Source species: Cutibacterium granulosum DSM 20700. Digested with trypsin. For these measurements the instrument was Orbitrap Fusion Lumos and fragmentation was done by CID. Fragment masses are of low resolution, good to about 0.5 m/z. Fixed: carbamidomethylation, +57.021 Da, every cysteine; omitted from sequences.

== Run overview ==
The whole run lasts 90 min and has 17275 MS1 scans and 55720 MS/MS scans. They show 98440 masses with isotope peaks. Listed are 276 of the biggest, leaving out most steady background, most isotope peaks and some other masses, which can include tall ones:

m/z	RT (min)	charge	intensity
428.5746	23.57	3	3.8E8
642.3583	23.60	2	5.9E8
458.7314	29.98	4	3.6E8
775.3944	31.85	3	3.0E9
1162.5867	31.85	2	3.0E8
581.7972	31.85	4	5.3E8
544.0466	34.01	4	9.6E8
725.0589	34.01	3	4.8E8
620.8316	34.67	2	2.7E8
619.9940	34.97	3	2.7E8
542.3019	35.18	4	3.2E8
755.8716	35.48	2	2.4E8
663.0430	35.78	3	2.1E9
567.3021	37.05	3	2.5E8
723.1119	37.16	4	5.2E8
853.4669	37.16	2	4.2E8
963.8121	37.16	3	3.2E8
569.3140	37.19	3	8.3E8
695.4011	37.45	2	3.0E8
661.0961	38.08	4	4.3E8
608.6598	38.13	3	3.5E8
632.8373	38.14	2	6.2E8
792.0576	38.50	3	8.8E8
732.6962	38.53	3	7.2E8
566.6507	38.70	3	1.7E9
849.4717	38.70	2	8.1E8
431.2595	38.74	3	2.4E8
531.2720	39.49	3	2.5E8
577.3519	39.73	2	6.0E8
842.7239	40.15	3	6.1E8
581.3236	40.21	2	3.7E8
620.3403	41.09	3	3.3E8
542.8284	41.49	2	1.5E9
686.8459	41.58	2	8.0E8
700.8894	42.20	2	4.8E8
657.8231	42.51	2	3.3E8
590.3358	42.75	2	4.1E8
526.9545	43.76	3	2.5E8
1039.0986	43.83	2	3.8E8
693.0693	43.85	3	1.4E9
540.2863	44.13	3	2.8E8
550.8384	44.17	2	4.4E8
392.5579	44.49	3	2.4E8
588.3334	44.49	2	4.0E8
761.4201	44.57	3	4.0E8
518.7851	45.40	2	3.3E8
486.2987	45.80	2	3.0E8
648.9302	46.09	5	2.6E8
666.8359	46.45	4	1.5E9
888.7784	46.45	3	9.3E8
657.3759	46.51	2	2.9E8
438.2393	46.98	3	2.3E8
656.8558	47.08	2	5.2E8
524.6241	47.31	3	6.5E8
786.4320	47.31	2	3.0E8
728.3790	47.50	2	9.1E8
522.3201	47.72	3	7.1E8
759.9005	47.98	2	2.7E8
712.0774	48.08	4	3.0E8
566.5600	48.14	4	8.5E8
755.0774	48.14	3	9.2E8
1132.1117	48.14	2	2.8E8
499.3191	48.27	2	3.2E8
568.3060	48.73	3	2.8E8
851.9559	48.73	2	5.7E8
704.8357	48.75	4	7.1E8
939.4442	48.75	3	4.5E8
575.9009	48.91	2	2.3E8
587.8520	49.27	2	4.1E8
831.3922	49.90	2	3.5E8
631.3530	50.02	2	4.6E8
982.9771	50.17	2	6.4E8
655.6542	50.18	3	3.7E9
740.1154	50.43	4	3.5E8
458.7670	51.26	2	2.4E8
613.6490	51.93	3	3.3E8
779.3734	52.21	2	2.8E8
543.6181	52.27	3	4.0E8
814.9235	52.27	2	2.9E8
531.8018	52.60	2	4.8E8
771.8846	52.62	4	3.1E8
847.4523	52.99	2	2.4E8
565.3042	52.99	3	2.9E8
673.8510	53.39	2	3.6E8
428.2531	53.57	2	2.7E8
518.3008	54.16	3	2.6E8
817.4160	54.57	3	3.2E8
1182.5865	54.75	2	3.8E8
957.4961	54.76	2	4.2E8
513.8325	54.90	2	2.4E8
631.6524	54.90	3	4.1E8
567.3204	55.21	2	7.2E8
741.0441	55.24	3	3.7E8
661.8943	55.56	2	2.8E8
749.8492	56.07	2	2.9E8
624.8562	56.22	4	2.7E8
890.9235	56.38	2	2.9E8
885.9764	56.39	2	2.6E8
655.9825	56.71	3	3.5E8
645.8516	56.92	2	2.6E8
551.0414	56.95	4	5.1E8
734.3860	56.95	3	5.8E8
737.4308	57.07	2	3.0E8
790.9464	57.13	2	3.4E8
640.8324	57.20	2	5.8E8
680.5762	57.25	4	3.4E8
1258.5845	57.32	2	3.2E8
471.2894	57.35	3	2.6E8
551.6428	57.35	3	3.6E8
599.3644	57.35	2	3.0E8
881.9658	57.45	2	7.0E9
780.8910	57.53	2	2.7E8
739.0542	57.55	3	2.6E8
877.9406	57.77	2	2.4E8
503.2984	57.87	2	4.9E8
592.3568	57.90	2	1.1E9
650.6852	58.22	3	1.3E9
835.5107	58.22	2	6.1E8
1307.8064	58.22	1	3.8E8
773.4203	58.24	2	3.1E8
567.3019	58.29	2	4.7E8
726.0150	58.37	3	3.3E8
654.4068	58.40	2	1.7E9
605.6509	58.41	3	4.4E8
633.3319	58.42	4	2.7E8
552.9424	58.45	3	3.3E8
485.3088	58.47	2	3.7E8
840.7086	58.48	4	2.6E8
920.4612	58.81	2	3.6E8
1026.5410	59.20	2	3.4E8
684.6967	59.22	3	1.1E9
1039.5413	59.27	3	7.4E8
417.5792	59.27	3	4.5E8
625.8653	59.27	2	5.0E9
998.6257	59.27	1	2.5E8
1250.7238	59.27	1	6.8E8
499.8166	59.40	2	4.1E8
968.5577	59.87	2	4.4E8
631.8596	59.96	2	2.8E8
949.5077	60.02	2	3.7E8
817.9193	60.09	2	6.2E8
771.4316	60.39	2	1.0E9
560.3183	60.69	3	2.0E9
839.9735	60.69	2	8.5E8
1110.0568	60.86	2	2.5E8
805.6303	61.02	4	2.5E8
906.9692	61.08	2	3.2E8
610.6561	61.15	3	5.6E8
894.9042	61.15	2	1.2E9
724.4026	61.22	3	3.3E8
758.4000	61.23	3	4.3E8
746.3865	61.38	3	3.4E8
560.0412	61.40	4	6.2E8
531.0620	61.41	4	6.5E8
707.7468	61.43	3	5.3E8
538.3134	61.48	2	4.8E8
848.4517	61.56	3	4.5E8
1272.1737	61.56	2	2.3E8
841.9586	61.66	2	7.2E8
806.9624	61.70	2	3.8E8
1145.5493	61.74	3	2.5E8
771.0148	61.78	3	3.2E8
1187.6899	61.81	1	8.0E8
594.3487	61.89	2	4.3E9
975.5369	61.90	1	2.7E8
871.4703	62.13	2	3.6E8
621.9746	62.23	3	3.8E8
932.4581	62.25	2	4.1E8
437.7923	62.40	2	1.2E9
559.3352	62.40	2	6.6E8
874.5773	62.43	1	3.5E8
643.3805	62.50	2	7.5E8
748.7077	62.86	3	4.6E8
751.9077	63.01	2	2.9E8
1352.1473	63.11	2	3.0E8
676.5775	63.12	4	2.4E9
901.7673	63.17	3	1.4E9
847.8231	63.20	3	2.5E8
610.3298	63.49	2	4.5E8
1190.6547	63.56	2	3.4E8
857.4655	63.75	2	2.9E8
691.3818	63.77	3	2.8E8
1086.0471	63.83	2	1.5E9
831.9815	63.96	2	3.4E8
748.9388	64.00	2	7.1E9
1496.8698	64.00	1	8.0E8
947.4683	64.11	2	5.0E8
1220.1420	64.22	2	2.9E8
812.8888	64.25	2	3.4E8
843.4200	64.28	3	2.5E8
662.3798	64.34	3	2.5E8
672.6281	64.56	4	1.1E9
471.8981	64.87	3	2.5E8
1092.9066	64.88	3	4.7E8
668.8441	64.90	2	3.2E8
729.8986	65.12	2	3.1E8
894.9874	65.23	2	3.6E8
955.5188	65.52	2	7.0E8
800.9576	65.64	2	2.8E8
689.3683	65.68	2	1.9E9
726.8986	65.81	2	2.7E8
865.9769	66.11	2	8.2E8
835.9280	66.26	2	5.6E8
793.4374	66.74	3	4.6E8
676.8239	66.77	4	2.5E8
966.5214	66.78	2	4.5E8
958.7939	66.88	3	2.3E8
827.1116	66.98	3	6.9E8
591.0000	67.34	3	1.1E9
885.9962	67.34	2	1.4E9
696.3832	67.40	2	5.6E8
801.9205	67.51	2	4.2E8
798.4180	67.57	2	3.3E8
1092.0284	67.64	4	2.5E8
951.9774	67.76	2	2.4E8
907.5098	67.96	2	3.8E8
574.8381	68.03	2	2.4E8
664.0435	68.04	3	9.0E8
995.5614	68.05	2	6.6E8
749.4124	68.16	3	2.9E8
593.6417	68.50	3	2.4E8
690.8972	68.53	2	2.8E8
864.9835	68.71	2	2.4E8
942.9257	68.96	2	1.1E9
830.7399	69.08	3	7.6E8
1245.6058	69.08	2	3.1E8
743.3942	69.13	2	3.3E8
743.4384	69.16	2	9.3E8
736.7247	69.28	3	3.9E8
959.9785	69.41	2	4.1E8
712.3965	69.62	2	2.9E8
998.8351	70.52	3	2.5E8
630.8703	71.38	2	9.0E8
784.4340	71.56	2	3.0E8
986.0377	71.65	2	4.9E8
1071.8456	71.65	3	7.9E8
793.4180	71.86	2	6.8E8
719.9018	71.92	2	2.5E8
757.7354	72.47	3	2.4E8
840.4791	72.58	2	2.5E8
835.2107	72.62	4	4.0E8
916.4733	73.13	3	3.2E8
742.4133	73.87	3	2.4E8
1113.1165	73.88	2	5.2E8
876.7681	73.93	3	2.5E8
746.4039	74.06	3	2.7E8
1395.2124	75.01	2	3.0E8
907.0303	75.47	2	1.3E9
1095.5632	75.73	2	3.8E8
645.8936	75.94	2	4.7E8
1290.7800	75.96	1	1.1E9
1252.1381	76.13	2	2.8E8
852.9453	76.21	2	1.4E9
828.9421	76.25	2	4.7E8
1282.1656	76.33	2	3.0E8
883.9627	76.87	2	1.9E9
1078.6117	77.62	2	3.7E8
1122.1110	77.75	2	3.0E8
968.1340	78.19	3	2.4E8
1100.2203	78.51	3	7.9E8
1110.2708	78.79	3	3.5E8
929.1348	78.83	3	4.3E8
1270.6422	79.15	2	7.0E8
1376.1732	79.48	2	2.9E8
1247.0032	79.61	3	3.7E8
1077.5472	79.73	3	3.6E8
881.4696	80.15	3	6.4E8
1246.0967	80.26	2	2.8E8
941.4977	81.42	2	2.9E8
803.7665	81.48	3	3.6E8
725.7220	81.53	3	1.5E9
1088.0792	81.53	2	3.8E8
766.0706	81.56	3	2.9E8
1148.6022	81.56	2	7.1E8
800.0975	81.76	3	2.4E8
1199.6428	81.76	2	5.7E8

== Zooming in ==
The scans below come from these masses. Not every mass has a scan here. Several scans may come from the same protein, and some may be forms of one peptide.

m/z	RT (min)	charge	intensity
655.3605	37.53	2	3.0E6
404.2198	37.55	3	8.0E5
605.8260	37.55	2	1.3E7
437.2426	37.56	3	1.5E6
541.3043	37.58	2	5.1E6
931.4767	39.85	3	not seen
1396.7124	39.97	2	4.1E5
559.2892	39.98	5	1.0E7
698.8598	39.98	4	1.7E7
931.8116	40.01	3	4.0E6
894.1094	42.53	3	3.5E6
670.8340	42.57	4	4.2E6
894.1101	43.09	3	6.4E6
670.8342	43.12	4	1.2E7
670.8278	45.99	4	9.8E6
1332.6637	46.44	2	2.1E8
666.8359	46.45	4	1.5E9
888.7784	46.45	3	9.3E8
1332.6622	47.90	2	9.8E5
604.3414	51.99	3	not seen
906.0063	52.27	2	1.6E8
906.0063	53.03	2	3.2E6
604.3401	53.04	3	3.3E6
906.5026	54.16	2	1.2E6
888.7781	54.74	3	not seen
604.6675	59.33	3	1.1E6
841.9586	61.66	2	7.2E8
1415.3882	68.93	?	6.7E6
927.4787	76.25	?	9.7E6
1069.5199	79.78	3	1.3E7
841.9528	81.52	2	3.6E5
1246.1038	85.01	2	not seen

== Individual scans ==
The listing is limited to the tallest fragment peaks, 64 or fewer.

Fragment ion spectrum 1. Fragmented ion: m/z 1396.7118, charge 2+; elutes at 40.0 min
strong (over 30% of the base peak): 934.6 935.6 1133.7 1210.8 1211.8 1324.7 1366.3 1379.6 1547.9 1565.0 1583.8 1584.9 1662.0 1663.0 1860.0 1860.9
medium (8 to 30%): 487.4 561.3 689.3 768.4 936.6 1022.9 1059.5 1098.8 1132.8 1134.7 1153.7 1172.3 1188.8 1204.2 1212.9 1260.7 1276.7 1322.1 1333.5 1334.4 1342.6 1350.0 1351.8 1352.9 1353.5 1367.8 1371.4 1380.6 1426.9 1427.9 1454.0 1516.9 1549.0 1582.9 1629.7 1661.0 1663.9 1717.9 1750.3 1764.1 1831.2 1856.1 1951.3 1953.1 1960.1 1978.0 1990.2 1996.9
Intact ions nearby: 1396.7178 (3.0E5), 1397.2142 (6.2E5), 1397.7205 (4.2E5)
Peptide candidates:
* GMVLCKPGSTTPHTDFEGQVYVLKK: 0.90
Source protein: Elongation factor Tu (tuf, A0A9X5LVN5)
Fragment assignments: 1211.8 b12-H2O, 934.6 y8, 1210.8 y10, 935.6 y8 M+1, 1565.0 b15-H2O, 1661.0 y14, 1582.9 b15, 561.3 b5, 1212.9 b12-H2O M+1, 487.4 y4, 1426.9 y12, 1132.8 b11, 1022.9 b19^2, 1153.7 b21^2, 1427.9 y12 M+1, 689.3 b6, 768.4 b7-H2O

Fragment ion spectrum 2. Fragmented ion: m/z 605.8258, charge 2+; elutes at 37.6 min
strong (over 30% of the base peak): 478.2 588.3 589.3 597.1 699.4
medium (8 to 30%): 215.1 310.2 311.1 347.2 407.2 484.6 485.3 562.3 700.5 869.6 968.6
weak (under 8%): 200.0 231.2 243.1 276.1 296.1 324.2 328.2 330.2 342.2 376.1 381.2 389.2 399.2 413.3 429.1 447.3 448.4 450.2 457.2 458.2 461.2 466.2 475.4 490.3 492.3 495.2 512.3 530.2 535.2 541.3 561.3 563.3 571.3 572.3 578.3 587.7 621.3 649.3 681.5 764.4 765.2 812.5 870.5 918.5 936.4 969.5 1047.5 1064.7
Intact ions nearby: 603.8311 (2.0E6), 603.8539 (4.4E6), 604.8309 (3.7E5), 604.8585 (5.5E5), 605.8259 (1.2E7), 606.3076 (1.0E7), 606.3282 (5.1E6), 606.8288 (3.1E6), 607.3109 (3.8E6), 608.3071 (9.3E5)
Peptide candidates:
* EIVGIHDATQK: 0.99
Source protein: Elongation factor Tu (tuf, A0A9X5LVN5)
Fragment assignments: 597.1 precursor-H2O^2, 699.4 y6, 484.6 y9^2, 869.6 y8, 407.2 y7^2, 562.3 y5, 215.1 a2, 968.6 y9, 700.5 y6 M+1, 381.2 b4-H2O, 447.3 y4, 243.1 b2, 399.2 b4, 324.2 b3-H2O, 870.5 y8 M+1, 764.4 b7, 563.3 y5 M+1, 812.5 y7, 649.3 b6, 969.5 y9 M+1, 342.2 b3, 512.3 b5, 448.4 y4 M+1, 918.5 b9-H2O, 1047.5 b10-NH3

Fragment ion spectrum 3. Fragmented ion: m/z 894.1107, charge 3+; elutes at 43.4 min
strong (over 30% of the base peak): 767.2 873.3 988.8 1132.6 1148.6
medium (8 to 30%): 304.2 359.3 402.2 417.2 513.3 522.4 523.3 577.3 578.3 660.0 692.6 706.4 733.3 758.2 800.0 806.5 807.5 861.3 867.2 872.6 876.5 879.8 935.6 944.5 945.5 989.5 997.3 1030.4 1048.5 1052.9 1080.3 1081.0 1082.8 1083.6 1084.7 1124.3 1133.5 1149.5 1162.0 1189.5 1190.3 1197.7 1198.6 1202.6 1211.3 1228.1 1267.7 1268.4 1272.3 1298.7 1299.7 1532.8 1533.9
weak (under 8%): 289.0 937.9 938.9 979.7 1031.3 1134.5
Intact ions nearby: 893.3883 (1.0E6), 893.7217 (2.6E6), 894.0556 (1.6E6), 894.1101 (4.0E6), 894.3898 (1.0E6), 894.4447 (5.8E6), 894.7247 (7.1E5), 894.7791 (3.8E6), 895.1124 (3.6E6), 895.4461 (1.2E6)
Peptide candidates:
* GM(ox)VLCKPGSTTPHTDFEGQVYVLK: 0.99
Source protein: Elongation factor Tu (tuf, A0A9X5LVN5)
Fragment assignments: 873.3 b16^2, 988.8 y18^2, 767.2 y13^2, 1148.6 b11, 1132.6 y20^2, 1197.7 y10, 806.5 y7, 1298.7 y11, 1299.7 y11 M+1, 1052.9 y19^2, 577.3 b5, 1267.7 b23^2, 935.6 y8, 1211.3 b22^2, 1149.5 b11 M+1, 1080.3 b20^2, 304.2 b3, 800.0 b15^2, 1189.5 y21^2, 1198.6 y10 M+1, 1030.4 b19^2 or b10-NH3, 522.4 y4, 1532.8 y13, 359.3 y3, 578.3 b5 M+1, 417.2 b4, 979.7 y18-H2O^2, 937.9 b17^2

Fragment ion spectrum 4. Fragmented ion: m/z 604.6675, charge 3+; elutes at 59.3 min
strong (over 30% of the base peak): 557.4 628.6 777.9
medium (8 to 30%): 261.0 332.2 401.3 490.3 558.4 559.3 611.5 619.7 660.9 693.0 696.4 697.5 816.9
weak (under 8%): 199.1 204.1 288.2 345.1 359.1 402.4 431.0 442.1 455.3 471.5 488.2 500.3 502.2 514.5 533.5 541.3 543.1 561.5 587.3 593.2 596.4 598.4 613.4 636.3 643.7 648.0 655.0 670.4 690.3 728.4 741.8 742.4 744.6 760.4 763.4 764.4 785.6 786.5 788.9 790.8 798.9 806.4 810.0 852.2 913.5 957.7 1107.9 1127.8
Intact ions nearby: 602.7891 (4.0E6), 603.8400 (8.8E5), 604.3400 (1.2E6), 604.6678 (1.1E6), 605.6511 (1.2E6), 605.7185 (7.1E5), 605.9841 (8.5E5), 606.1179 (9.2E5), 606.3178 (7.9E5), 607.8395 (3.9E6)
Peptide candidates:
* KILDEGQ(deam)AGDNIGVLLR: 0.35
* KILDEGQAGDN(deam)IGVLLR: 0.30
Source protein: Elongation factor Tu (tuf, A0A9X5LVN5), if the peptide is right
Fragment assignments (top candidate): 557.4 y5, 628.6 b12^2, 558.4 y5 M+1, 401.3 y3, 619.7 b12-H2O^2 or b12-NH3^2, 670.4 y6, 514.5 y10^2, 913.5 b9, 288.2 y2, 500.3 y4

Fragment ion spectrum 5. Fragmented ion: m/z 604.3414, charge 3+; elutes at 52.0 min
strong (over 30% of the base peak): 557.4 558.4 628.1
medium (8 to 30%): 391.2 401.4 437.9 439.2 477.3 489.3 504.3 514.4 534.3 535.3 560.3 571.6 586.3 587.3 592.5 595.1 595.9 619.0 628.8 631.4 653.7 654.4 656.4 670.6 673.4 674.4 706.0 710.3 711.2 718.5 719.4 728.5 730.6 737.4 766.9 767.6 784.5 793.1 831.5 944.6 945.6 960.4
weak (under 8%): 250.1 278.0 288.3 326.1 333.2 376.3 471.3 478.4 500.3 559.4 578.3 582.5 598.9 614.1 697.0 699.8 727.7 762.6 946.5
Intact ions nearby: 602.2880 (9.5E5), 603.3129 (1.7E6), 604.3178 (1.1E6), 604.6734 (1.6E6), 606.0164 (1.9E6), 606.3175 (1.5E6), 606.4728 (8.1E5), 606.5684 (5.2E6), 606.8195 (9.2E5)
Peptide candidates:
* KILDEGQAGDNIGVLLR: 0.99
Source protein: Elongation factor Tu (tuf, A0A9X5LVN5)
Fragment assignments: 557.4 y5, 628.1 b12^2, 558.4 y5 M+1, 401.4 y3, 571.6 b11^2, 656.4 b6 or b13^2, 619.0 b12-H2O^2, 514.4 b10^2 or y10^2, 784.5 y7 or b7, 706.0 b14^2, 670.6 y6, 500.3 y4, 697.0 b14-H2O^2, 288.3 y2, 762.6 b15^2, 578.3 y11^2

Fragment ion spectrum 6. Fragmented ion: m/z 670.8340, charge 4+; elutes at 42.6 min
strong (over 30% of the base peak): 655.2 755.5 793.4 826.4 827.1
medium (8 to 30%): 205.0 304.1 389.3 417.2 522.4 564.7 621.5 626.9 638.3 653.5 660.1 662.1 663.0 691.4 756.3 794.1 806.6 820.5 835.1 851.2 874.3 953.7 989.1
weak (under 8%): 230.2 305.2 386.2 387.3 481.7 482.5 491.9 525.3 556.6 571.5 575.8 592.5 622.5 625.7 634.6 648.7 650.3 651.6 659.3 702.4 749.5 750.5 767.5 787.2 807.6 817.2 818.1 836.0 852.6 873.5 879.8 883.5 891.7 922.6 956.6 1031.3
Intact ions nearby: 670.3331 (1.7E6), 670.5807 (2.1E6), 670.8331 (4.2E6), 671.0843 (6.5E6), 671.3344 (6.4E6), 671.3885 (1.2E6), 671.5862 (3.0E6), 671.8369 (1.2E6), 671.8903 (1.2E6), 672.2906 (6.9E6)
The same neutral mass as scan 3, in a different charge state. Recurring here: that scan's b3, b4, b16^2, y4 and y7.
Peptide candidates:
* GM(ox)VLCKPGSTTPHTDFEGQVYVLK: 0.99
Source protein: Elongation factor Tu (tuf, A0A9X5LVN5)
Fragment assignments: 826.4 y22^3, 793.4 y21^3, 755.5 y20^3, 304.1 b3, 205.0 b2, 522.4 y4, 417.2 b4, 806.6 y7, 389.3 a4, 621.5 y5, 749.5 y6, 873.5 b16^2, 750.5 y6 M+1

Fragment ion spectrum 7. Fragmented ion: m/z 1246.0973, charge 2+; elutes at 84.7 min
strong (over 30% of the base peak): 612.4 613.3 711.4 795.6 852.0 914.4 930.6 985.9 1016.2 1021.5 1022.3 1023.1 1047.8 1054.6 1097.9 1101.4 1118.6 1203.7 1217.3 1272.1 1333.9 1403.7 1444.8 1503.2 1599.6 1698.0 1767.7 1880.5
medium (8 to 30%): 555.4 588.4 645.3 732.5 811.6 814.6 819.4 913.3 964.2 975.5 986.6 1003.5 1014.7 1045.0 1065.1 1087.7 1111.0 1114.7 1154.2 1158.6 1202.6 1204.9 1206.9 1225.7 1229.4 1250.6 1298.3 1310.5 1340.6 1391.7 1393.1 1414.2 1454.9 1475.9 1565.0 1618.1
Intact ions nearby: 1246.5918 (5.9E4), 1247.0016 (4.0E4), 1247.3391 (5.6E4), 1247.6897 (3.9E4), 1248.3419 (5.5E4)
Peptide candidates:
* WTQSILDLMDAVDEYVPQPDR: 0.90
Source protein: Elongation factor Tu (tuf, A0A9X5LVN5)
Fragment assignments: 612.4 y5, 1403.7 y12, 1118.6 y9, 711.4 y6, 613.3 y5 M+1, 1203.7 b10, 1204.9 b10 M+1, 1003.5 y8, 588.4 a5

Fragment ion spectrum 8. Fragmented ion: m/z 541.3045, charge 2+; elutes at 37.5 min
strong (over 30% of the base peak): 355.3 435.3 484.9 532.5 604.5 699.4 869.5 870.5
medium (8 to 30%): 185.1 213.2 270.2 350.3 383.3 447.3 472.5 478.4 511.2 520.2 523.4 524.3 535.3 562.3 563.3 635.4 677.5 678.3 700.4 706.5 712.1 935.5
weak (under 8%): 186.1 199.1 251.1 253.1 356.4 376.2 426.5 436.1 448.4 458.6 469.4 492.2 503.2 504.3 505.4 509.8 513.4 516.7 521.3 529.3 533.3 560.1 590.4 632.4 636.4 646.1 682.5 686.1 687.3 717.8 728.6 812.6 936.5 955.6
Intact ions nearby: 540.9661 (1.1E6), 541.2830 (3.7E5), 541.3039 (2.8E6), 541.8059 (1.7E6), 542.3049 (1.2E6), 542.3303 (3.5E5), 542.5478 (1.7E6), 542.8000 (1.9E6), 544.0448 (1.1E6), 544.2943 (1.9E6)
Relative to scan 2, this peptide measures about 129.04 Da lighter. The two peak together, so the shorter may have broken off the longer in the ion source. The peaks in common include scan 2's y4, y5, y6, y7, y8 and y9^2. Moved by the same mass: that scan's b3 to 213.2 (b2 here), b4 to 270.2 (b3 here), b5 to 383.3 (b4 here), b7 to 635.4 (b6 here).
Peptide candidates:
* IVGIHDATQK: 0.99
Source protein: Elongation factor Tu (tuf, A0A9X5LVN5)
Fragment assignments: 699.4 y6, 869.5 y8, 435.3 y8^2, 355.3 a4, 870.5 y8 M+1, 484.9 y9^2, 532.5 precursor-H2O^2, 185.1 a2, 562.3 y5, 213.2 b2, 270.2 b3, 700.4 y6 M+1, 447.3 y4, 635.4 b6, 350.3 y6^2, 383.3 b4, 706.5 b7, 935.5 b9, 563.3 y5 M+1, 376.2 y3, 812.6 y7, 448.4 y4 M+1, 636.4 b6 M+1

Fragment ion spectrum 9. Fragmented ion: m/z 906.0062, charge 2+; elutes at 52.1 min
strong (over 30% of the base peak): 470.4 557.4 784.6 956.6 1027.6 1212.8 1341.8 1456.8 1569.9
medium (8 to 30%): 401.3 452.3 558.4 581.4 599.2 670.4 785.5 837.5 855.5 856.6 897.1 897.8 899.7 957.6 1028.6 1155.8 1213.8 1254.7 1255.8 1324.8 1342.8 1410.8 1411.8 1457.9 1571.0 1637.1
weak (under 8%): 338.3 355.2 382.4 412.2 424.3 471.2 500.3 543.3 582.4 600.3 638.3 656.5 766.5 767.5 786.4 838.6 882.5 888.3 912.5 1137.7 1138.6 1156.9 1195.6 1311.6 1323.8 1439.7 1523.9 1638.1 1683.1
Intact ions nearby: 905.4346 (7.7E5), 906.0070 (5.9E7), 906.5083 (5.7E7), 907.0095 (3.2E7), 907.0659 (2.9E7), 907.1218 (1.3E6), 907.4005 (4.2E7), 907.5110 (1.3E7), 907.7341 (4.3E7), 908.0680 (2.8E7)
The same neutral mass as scan 5, in a different charge state and at about the same time. The peaks in common include that scan's y3, y5 and y6.
Peptide candidates:
* KILDEGQAGDNIGVLLR: 0.99
Source protein: Elongation factor Tu (tuf, A0A9X5LVN5)
Fragment assignments: 1027.6 y10, 784.6 y7, 1212.8 y12, 956.6 y9, 1341.8 y13, 557.4 y5, 1456.8 y14, 1569.9 y15, 470.4 b4, 1028.6 y10 M+1, 957.6 y9 M+1, 855.5 b8, 897.1 precursor-H2O^2, 1342.8 y13 M+1, 1213.8 y12 M+1, 1254.7 b12, 1410.8 b14, 401.3 y3, 1457.9 y14 M+1, 1155.8 y11, 899.7 y8, 670.4 y6, 1637.1 b16, 558.4 y5 M+1, 581.4 b5-H2O, 1411.8 b14 M+1, 1571.0 y15 M+1, 1324.8 y13-NH3, 837.5 b8-H2O, 452.3 b4-H2O, 856.6 b8 M+1, 1255.8 b12 M+1, 1156.9 y11 M+1, 1138.6 y11-NH3, 766.5 b7-H2O, 355.2 b3, 882.5 y8-NH3, 656.5 b6, 1523.9 b15, 471.2 b4 M+1, 338.3 b3-NH3, 638.3 b6-H2O, 1137.7 y11-H2O, 1323.8 y13-H2O, 1638.1 b16 M+1, 912.5 b9, 1195.6 y12-NH3, 1311.6 b13, 1439.7 y14-NH3, 1683.1 y16

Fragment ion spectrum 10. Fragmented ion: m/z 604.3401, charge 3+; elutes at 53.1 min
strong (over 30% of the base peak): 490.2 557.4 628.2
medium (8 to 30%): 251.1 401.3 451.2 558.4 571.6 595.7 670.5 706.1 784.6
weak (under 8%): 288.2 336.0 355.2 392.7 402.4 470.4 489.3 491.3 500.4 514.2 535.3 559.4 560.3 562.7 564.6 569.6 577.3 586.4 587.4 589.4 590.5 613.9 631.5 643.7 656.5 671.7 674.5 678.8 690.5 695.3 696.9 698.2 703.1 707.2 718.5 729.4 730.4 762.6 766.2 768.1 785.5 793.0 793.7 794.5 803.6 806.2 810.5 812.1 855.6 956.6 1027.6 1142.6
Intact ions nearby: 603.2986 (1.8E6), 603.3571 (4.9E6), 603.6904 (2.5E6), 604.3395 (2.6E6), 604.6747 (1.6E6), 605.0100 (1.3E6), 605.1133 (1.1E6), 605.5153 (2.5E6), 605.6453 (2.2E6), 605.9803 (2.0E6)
Same neutral mass as scan 9, at another charge. The peaks in common include that scan's b3, b4, b8, y3, y5, y6, y7 and y9.
Peptide candidates:
* KILDEGQAGDNIGVLLR: 0.99
Source protein: Elongation factor Tu (tuf, A0A9X5LVN5)
Fragment assignments: 557.4 y5, 628.2 b12^2, 558.4 y5 M+1, 401.3 y3, 571.6 b11^2, 784.6 y7, 670.5 y6, 251.1 y4^2, 706.1 b14^2, 500.4 y4, 956.6 y9, 355.2 b3, 288.2 y2, 402.4 y3 M+1, 470.4 b4, 762.6 b15^2, 855.6 b8

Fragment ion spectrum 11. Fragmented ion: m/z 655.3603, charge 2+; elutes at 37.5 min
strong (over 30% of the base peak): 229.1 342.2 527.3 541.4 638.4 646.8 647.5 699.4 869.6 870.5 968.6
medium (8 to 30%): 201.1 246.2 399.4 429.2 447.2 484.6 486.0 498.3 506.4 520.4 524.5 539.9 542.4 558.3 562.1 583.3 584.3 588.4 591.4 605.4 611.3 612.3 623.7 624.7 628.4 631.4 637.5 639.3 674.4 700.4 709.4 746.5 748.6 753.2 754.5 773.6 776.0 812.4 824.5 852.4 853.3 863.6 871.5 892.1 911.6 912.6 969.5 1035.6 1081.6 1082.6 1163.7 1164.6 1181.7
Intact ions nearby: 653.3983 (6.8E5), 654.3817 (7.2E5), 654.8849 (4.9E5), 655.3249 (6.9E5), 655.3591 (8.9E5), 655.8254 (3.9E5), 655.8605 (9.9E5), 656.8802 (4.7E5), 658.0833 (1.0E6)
Relative to scan 2, the neutral mass is about 99.07 Da heavier. The two peak together, so the shorter may have broken off the longer in the ion source. Shared peaks include that scan's y4, y6, y7, y8 and y9. Moved by the same mass: scan 2's b2 to 342.2 (b3 here), b4 to 498.3 (b5 here), b5 to 611.3 (b6 here), b6 to 748.6 (b7 here), b7 to 863.6 (b8 here).
Peptide candidates:
* VEIVGIHDATQK: 0.99
Source protein: Elongation factor Tu (tuf, A0A9X5LVN5)
Fragment assignments: 646.8 precursor-H2O^2, 869.6 y8, 541.4 y10^2, 699.4 y6, 870.5 y8 M+1, 342.2 b3, 229.1 b2, 968.6 y9, 969.5 y9 M+1, 852.4 y8-NH3, 447.2 y4, 429.2 y4-H2O, 498.3 b5, 611.3 b6, 863.6 b8, 1163.7 b11, 1081.6 y10, 812.4 y7, 748.6 b7, 1164.6 b11 M+1, 1035.6 b10, 700.4 y6 M+1, 201.1 a2, 1082.6 y10 M+1, 583.3 a6, 853.3 y8-NH3 M+1

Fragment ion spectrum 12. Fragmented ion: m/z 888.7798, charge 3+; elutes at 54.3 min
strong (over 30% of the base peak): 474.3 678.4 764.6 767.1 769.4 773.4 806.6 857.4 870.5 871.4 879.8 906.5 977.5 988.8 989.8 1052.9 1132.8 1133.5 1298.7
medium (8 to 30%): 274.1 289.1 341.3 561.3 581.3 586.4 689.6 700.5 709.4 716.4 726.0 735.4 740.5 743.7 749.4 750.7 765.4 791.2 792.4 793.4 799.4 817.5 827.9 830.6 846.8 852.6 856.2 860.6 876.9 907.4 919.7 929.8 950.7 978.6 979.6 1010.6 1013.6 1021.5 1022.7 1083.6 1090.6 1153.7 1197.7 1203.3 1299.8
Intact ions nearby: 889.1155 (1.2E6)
Against scan 6, this peptide measures about 15.99 Da lighter. Recurring here: that scan's y6, y7 and y21^3.
Peptide candidates:
* GMVLCKPGSTTPHTDFEGQVYVLK: 0.90
Source protein: Elongation factor Tu (tuf, A0A9X5LVN5)
Fragment assignments: 988.8 y18^2, 1132.8 y20^2 or b11, 767.1 y13^2, 1298.7 y11, 1052.9 y19^2, 806.6 y7, 793.4 y21^3, 1022.7 b19^2, 1197.7 y10, 689.6 b6, 749.4 y6, 1203.3 b22^2, 561.3 b5, 817.5 y14^2, 1153.7 b21^2, 1299.8 y11 M+1, 341.3 y3-H2O, 1013.6 b10-H2O or b19-H2O^2

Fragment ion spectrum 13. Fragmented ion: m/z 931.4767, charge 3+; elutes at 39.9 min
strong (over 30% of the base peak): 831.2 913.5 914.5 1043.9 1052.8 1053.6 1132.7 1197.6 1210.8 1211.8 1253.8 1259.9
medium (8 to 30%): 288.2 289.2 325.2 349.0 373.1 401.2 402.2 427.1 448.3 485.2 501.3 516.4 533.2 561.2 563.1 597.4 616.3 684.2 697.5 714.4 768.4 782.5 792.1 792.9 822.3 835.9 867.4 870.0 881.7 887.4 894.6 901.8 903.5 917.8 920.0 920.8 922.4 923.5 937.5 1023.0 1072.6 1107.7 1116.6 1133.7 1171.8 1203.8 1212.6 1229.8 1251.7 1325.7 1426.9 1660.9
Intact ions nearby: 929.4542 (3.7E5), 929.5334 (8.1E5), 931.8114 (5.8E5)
Same neutral mass as scan 1, in a different charge state and at about the same time. Shared peaks include that scan's b5, b11, b19^2, y10, y12 and y14.
Peptide candidates:
* GMVLCKPGSTTPHTDFEGQVYVLKK: 0.99
Source protein: Elongation factor Tu (tuf, A0A9X5LVN5)
Fragment assignments: 1052.8 y19^2, 913.5 b9-NH3, 1210.8 y10, 914.5 b9-NH3 M+1, 1259.9 b23^2, 831.2 y14^2, 1132.7 b11, 1211.8 y10 M+1, 792.1 b15^2, 1133.7 b11 M+1, 401.2 b4, 1325.7 y11, 1116.6 y20^2, 1107.7 y20-H2O^2, 288.2 b3, 1660.9 y14, 1023.0 b19^2, 684.2 b13^2, 782.5 y13^2, 561.2 b5, 1426.9 y12, 1229.8 b12, 768.4 b7-H2O, 835.9 y22^3, 881.7 y15^2

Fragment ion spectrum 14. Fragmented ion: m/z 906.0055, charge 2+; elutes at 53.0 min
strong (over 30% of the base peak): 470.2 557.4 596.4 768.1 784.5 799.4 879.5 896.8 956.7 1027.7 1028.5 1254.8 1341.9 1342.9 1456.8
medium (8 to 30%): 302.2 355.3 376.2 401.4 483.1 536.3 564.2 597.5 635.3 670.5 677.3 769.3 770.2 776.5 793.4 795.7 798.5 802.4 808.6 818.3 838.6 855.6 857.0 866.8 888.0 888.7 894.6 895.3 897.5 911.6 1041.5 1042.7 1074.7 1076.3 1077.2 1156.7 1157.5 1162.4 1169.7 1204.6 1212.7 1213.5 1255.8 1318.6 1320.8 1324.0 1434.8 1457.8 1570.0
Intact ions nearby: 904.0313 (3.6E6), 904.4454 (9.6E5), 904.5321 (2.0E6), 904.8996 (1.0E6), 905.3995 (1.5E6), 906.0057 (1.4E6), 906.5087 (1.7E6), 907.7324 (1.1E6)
Same precursor as scan 9. Recurring here: that scan's y5, y6, y9, y10, y12, y13, y14 and y15.
Peptide candidates:
* KILDEGQAGDNIGVLLR: 0.99
Source protein: Elongation factor Tu (tuf, A0A9X5LVN5)
Fragment assignments: 1341.9 y13, 1027.7 y10, 784.5 y7 or b7, 557.4 y5, 956.7 y9, 1342.9 y13 M+1, 1456.8 y14, 1254.8 b12, 1028.5 y10 M+1, 896.8 precursor-H2O^2, 855.6 b8, 670.5 y6, 1457.8 y14 M+1, 1212.7 y12, 1255.8 b12 M+1, 838.6 b8-NH3, 401.4 y3, 1570.0 y15, 355.3 b3, 894.6 b9-H2O

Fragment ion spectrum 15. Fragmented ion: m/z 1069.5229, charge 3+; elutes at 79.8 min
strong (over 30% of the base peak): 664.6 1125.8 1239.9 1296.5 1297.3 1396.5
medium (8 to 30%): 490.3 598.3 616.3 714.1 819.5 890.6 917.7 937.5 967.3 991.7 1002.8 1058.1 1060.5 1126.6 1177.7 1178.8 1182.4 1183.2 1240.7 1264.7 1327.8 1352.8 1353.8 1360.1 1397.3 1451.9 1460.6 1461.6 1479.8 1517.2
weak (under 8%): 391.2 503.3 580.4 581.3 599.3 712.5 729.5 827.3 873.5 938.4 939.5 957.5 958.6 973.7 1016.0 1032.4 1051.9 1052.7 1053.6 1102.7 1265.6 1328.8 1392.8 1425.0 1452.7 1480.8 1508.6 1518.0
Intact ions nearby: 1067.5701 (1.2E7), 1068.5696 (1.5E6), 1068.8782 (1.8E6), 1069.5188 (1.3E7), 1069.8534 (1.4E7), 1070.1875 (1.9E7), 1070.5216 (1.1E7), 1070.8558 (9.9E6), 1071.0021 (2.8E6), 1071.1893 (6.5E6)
Peptide candidates:
* WTQSILDLMDAVDEYVPQPDRDLDKPF: 0.99
Source protein: Elongation factor Tu (tuf, A0A9X5LVN5)
Fragment assignments: 1296.5 y22^2, 1239.9 y21^2, 1125.8 y19^2, 664.6 y11^2, 1396.5 y24^2, 1182.4 y20^2, 598.3 b5-H2O, 714.1 y12^2, 1002.8 y17^2, 1327.8 y11, 1460.6 y25^2, 1352.8 y23^2, 616.3 b5, 890.6 y7, 967.3 y16^2, 917.7 y15^2, 503.3 b4, 1102.7 y9, 873.5 y7-NH3, 712.5 b6-NH3, 729.5 b6, 391.2 y3, 1328.8 y11 M+1, 957.5 b8

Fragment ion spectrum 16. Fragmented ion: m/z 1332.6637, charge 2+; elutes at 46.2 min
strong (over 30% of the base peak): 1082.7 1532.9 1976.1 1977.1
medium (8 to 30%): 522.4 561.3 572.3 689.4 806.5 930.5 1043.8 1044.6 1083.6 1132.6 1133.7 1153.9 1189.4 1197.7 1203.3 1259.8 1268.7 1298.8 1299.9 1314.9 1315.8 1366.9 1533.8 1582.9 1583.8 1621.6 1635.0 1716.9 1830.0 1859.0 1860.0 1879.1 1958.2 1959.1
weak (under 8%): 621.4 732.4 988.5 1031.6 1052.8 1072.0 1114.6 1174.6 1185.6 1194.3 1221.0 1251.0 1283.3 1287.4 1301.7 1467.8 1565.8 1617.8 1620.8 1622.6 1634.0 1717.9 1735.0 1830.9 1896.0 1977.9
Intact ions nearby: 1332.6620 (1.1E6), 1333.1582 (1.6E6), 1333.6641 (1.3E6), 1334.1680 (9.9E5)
The same neutral mass as scan 12, at another charge, but 8 min earlier. Recurring here: that scan's b6, b21^2, b22^2, y7, y10, y11, y18^2 and y19^2.
Peptide candidates:
* GMVLCKPGSTTPHTDFEGQVYVLK: 0.99
Source protein: Elongation factor Tu (tuf, A0A9X5LVN5)
Fragment assignments: 1976.1 y18, 1977.1 y18 M+1, 1532.9 y13, 1082.7 y9, 1132.6 b11, 1533.8 y13 M+1, 1582.9 b15, 1259.8 b23^2, 1043.8 y19-H2O^2, 806.5 y7, 1203.3 b22^2, 1716.9 y15-H2O, 1189.4 y21^2, 1859.0 b17, 522.4 y4, 1298.8 y11, 1958.2 y18-H2O, 1860.0 b17 M+1, 1583.8 b15 M+1, 1153.9 b21^2, 1959.1 y18-H2O M+1, 1366.9 b13, 1197.7 y10, 1083.6 y9 M+1, 1879.1 y17, 1133.7 b11 M+1, 561.3 b5, 689.4 b6, 1635.0 y14 M+1, 930.5 b9, 1299.9 y11 M+1, 1735.0 y15, 1467.8 b14, 1634.0 y14, 621.4 y5, 1114.6 b11-H2O, 1052.8 y19^2, 1031.6 b10, 988.5 y18^2, 1565.8 b15-NH3

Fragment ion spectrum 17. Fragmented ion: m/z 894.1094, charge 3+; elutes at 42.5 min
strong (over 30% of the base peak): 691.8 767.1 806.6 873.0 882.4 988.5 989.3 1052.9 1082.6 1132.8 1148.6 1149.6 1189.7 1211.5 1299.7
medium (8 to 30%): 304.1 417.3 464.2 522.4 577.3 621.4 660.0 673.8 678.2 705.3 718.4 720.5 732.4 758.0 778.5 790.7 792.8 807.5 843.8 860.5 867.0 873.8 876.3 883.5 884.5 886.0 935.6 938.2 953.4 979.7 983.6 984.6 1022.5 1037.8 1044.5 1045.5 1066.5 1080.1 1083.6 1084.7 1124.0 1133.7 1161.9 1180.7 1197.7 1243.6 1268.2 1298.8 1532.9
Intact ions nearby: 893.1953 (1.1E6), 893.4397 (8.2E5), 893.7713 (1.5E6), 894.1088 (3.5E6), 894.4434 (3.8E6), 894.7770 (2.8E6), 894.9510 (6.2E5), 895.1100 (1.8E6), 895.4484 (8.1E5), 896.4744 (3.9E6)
The same neutral mass as scan 6, at another charge and at about the same time. Recurring here: scan 6's b3, b4, y4, y5 and y7.
Peptide candidates:
* GM(ox)VLCKPGSTTPHTDFEGQVYVLK: 0.99
Source protein: Elongation factor Tu (tuf, A0A9X5LVN5)
Fragment assignments: 767.1 y13^2, 988.5 y18^2, 1148.6 b11, 1132.8 y20^2, 806.6 y7, 691.8 b13^2, 1052.9 y19^2, 1082.6 y9, 1149.6 b11 M+1, 1211.5 b22^2, 577.3 b5, 304.1 b3, 1083.6 y9 M+1, 1161.9 b21^2, 1298.8 y11, 935.6 y8, 1197.7 y10, 758.0 y13-H2O^2, 417.3 b4, 979.7 y18-H2O^2, 522.4 y4, 1080.1 b20^2, 720.5 b20^3, 938.2 b17^2, 621.4 y5, 718.4 y12^2, 705.3 b6, 807.5 y7 M+1, 1532.9 y13

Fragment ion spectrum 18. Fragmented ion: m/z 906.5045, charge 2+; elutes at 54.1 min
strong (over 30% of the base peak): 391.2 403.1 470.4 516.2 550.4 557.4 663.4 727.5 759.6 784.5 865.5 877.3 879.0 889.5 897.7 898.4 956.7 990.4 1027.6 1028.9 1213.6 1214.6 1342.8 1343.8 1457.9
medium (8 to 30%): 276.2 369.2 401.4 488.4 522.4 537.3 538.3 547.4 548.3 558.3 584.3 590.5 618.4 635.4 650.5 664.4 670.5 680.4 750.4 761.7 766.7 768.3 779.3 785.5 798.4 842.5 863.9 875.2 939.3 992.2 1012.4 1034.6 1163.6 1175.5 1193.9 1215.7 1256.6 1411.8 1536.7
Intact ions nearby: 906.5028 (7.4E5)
Against scan 5, this peptide measures about 0.99 Da heavier. Recurring here: that scan's y3, y5 and y6.
Peptide candidates:
* KILDEGQ(deam)AGDNIGVLLR: 0.85
Source protein: Elongation factor Tu (tuf, A0A9X5LVN5)
Fragment assignments: 1342.8 y13, 784.5 y7, 897.7 precursor-H2O^2, 470.4 b4, 1343.8 y13 M+1, 1027.6 y10, 898.4 precursor-NH3^2, 956.7 y9, 557.4 y5, 1457.9 y14, 1213.6 y12, 768.3 b7-NH3, 401.4 y3, 766.7 y7-H2O, 842.5 y16^2, 1411.8 b14, 670.5 y6

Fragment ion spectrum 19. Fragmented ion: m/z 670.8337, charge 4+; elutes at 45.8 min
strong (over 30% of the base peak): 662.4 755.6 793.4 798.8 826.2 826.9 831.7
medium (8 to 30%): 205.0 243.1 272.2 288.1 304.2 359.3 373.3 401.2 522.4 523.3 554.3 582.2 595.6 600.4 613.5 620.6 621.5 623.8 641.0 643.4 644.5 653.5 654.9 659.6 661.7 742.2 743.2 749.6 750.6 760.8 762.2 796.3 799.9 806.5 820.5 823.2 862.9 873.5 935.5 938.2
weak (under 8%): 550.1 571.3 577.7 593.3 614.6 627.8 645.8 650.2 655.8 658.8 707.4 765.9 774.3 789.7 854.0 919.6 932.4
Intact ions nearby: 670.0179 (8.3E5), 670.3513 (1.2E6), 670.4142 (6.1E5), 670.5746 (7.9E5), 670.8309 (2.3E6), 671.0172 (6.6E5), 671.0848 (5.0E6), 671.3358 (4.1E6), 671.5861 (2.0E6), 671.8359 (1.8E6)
The same neutral mass as scan 17, at another charge, but 3 min later. Recurring here: scan 17's b3, b17^2, y4, y5, y7 and y8.
Peptide candidates:
* GM(ox)VLCKPGSTTPHTDFEGQVYVLK: 0.98
Source protein: Elongation factor Tu (tuf, A0A9X5LVN5)
Fragment assignments: 793.4 y21^3, 826.2 y22^3, 755.6 y20^3, 806.5 y7, 621.5 y5, 522.4 y4, 304.2 b3, 623.8 b12^2, 873.5 b16^2, 659.6 y18^3, 938.2 b17^2, 205.0 b2, 749.6 y6, 935.5 y8, 359.3 y3

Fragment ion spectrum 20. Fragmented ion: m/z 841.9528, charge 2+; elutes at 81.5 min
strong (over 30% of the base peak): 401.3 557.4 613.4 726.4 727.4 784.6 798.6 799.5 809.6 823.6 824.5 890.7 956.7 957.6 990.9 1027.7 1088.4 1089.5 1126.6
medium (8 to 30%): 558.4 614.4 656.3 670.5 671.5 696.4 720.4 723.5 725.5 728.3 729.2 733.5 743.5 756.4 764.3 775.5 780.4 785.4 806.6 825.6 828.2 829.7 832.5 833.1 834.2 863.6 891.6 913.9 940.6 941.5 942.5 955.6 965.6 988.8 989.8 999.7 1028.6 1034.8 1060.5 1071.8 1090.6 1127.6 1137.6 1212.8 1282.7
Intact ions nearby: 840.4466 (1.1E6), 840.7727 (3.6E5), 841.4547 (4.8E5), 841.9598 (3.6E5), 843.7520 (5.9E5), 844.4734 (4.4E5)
Relative to scan 14, the neutral mass is about 128.11 Da lighter. Recurring here: that scan's y3, y5, y6, y9, y10 and y12. Moved by the same mass: that scan's b12 to 1126.6 (b11 here).
Peptide candidates:
* ILDEGQAGDNIGVLLR: 0.90
Source protein: Elongation factor Tu (tuf, A0A9X5LVN5)
Fragment assignments: 956.7 y9, 557.4 y5, 1027.7 y10, 401.3 y3, 784.6 y7, 957.6 y9 M+1, 1126.6 b11, 833.1 precursor-H2O^2, 1282.7 b13, 1212.8 y12, 1028.6 y10 M+1, 558.4 y5 M+1, 670.5 y6, 1127.6 b11 M+1, 785.4 y7 M+1, 656.3 b6

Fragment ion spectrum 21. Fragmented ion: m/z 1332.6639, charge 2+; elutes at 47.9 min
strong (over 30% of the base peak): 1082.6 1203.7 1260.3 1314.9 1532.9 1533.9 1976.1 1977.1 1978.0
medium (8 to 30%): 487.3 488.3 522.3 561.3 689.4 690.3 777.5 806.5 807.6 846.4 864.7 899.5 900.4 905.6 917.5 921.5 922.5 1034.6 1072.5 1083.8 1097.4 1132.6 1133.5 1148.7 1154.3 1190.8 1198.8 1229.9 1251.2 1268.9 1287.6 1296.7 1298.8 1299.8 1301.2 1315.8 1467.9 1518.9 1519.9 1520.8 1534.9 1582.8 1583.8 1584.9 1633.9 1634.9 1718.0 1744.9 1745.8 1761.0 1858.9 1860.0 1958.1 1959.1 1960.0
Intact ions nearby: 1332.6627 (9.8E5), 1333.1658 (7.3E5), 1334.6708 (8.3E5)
The same precursor as scan 16, but 2 min later. Shared peaks include scan 16's b17, y4, y7, y9, y11, y13, y14 and y18.
Peptide candidates:
* GMVLCKPGSTTPHTDFEGQVYVLK: 0.90
Source protein: Elongation factor Tu (tuf, A0A9X5LVN5)
Fragment assignments: 1977.1 y18 M+1, 1976.1 y18, 1532.9 y13, 1533.9 y13 M+1, 1082.6 y9, 1132.6 b11, 1582.8 b15, 1583.8 b15 M+1, 1083.8 y9 M+1, 1633.9 y14, 806.5 y7, 522.3 y4, 917.5 y8-H2O, 561.3 b5, 1860.0 b17 M+1, 1133.5 b11 M+1, 1858.9 b17, 689.4 b6, 1467.9 b14, 1634.9 y14 M+1, 807.6 y7 M+1, 1718.0 y15-NH3, 1298.8 y11

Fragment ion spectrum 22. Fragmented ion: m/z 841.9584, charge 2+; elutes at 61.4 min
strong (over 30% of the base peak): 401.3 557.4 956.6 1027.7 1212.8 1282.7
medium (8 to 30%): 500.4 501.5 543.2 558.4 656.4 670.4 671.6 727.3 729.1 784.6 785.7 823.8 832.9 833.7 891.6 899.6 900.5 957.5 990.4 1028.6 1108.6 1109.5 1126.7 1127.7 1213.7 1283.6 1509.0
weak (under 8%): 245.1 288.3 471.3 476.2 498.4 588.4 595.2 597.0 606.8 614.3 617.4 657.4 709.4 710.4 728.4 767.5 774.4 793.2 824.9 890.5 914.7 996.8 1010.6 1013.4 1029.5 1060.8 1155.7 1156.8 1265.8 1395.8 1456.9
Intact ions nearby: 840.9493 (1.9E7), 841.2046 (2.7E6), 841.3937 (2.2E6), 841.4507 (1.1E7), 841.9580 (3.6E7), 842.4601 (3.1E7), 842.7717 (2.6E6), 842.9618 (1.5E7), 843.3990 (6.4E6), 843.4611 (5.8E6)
The same precursor as scan 20, but 20 min earlier. The peaks in common include scan 20's b13, y3, y5, y6, y7, y9, y10 and y12.
Peptide candidates:
* ILDEGQAGDNIGVLLR: 0.99
Source protein: Elongation factor Tu (tuf, A0A9X5LVN5)
Fragment assignments: 956.6 y9, 557.4 y5, 401.3 y3, 1027.7 y10, 1282.7 b13, 1212.8 y12, 957.5 y9 M+1, 729.1 y14^2, 899.6 y8, 558.4 y5 M+1, 727.3 b7, 656.4 b6, 1126.7 b11, 1028.6 y10 M+1, 1509.0 b15, 832.9 precursor-H2O^2, 1213.7 y12 M+1, 500.4 y4, 784.6 y7, 1108.6 b11-H2O, 670.4 y6, 1283.6 b13 M+1, 900.5 y8 M+1, 1127.7 b11 M+1, 1456.9 y14, 288.3 y2, 710.4 b7-NH3, 1265.8 b13-NH3, 1013.4 b10, 709.4 b7-H2O, 606.8 y12^2, 1010.6 y10-NH3, 1395.8 b14, 471.3 b4, 657.4 b6 M+1, 728.4 b7 M+1, 1155.7 y11

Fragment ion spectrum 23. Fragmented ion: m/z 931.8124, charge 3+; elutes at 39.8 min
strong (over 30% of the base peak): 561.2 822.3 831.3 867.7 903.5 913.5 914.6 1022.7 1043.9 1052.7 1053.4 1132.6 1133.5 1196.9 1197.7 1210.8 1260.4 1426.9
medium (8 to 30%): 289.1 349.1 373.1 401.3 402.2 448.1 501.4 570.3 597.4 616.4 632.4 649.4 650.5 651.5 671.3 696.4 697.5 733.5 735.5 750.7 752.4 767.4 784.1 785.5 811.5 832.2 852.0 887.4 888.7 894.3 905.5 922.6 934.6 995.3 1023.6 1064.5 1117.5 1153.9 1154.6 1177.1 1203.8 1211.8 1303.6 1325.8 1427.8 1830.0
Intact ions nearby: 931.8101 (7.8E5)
Peptide candidates:
* GMVLCKPGSTTPHTDFEGQVYVLKK as its M+1 isotope: 0.90
Source protein: Elongation factor Tu (tuf, A0A9X5LVN5)
Fragment assignments: 1052.7 y19^2, 913.5 b9-NH3, 1196.9 y21^2, 1426.9 y12, 561.2 b5, 1210.8 y10, 1132.6 b11, 831.3 y14^2, 1133.5 b11 M+1, 1022.7 b19^2, 650.5 y5, 934.6 y8, 401.3 b4, 1325.8 y11, 1211.8 y10 M+1, 671.3 b6-H2O, 995.3 y18-H2O^2, 1427.8 y12 M+1, 651.5 y5 M+1, 1153.9 b21^2

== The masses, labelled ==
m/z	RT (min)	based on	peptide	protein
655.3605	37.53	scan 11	VEIVGIHDATQK	tuf
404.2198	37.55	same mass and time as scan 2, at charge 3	EIVGIHDATQK	tuf
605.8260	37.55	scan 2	EIVGIHDATQK	tuf
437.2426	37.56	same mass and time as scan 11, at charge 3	VEIVGIHDATQK	tuf
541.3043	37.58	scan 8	IVGIHDATQK	tuf
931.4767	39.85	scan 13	GMVLCKPGSTTPHTDFEGQVYVLKK	tuf
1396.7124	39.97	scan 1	GMVLCKPGSTTPHTDFEGQVYVLKK	tuf
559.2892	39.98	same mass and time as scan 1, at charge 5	GMVLCKPGSTTPHTDFEGQVYVLKK	tuf
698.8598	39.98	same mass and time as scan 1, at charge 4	GMVLCKPGSTTPHTDFEGQVYVLKK	tuf
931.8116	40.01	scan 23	GMVLCKPGSTTPHTDFEGQVYVLKK as its M+1 isotope	tuf
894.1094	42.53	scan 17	GM(ox)VLCKPGSTTPHTDFEGQVYVLK	tuf
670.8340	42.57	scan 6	GM(ox)VLCKPGSTTPHTDFEGQVYVLK	tuf
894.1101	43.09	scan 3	GM(ox)VLCKPGSTTPHTDFEGQVYVLK	tuf
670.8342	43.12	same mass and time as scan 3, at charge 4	GM(ox)VLCKPGSTTPHTDFEGQVYVLK	tuf
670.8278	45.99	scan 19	GM(ox)VLCKPGSTTPHTDFEGQVYVLK	tuf
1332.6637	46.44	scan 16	GMVLCKPGSTTPHTDFEGQVYVLK	tuf
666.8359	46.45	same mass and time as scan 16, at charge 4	GMVLCKPGSTTPHTDFEGQVYVLK	tuf
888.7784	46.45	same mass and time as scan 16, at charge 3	GMVLCKPGSTTPHTDFEGQVYVLK	tuf
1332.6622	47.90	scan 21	GMVLCKPGSTTPHTDFEGQVYVLK	tuf
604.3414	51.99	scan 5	KILDEGQAGDNIGVLLR	tuf
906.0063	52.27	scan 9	KILDEGQAGDNIGVLLR	tuf
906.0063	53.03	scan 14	KILDEGQAGDNIGVLLR	tuf
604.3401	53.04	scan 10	KILDEGQAGDNIGVLLR	tuf
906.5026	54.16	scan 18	KILDEGQ(deam)AGDNIGVLLR	tuf
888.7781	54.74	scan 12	GMVLCKPGSTTPHTDFEGQVYVLK	tuf
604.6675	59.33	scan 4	KILDEGQ(deam)AGDNIGVLLR (only a guess)	tuf, if the peptide is right
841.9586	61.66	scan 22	ILDEGQAGDNIGVLLR	tuf
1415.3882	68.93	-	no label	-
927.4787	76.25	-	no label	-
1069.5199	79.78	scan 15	WTQSILDLMDAVDEYVPQPDRDLDKPF	tuf
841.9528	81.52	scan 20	ILDEGQAGDNIGVLLR	tuf
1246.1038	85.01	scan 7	WTQSILDLMDAVDEYVPQPDR	tuf

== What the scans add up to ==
- Scans 1, 2, 3, 5, 6, 7, 8, 9, 10, 11, 12, 13, 14, 15, 16, 17, 18, 19, 20, 21, 22 and 23: 9 peptides of Elongation factor Tu (tuf, A0A9X5LVN5). These scans cover residues 187-213, 245-256, 267-283 and 293-317 of its 397 residues. Scan 4 may belong here too.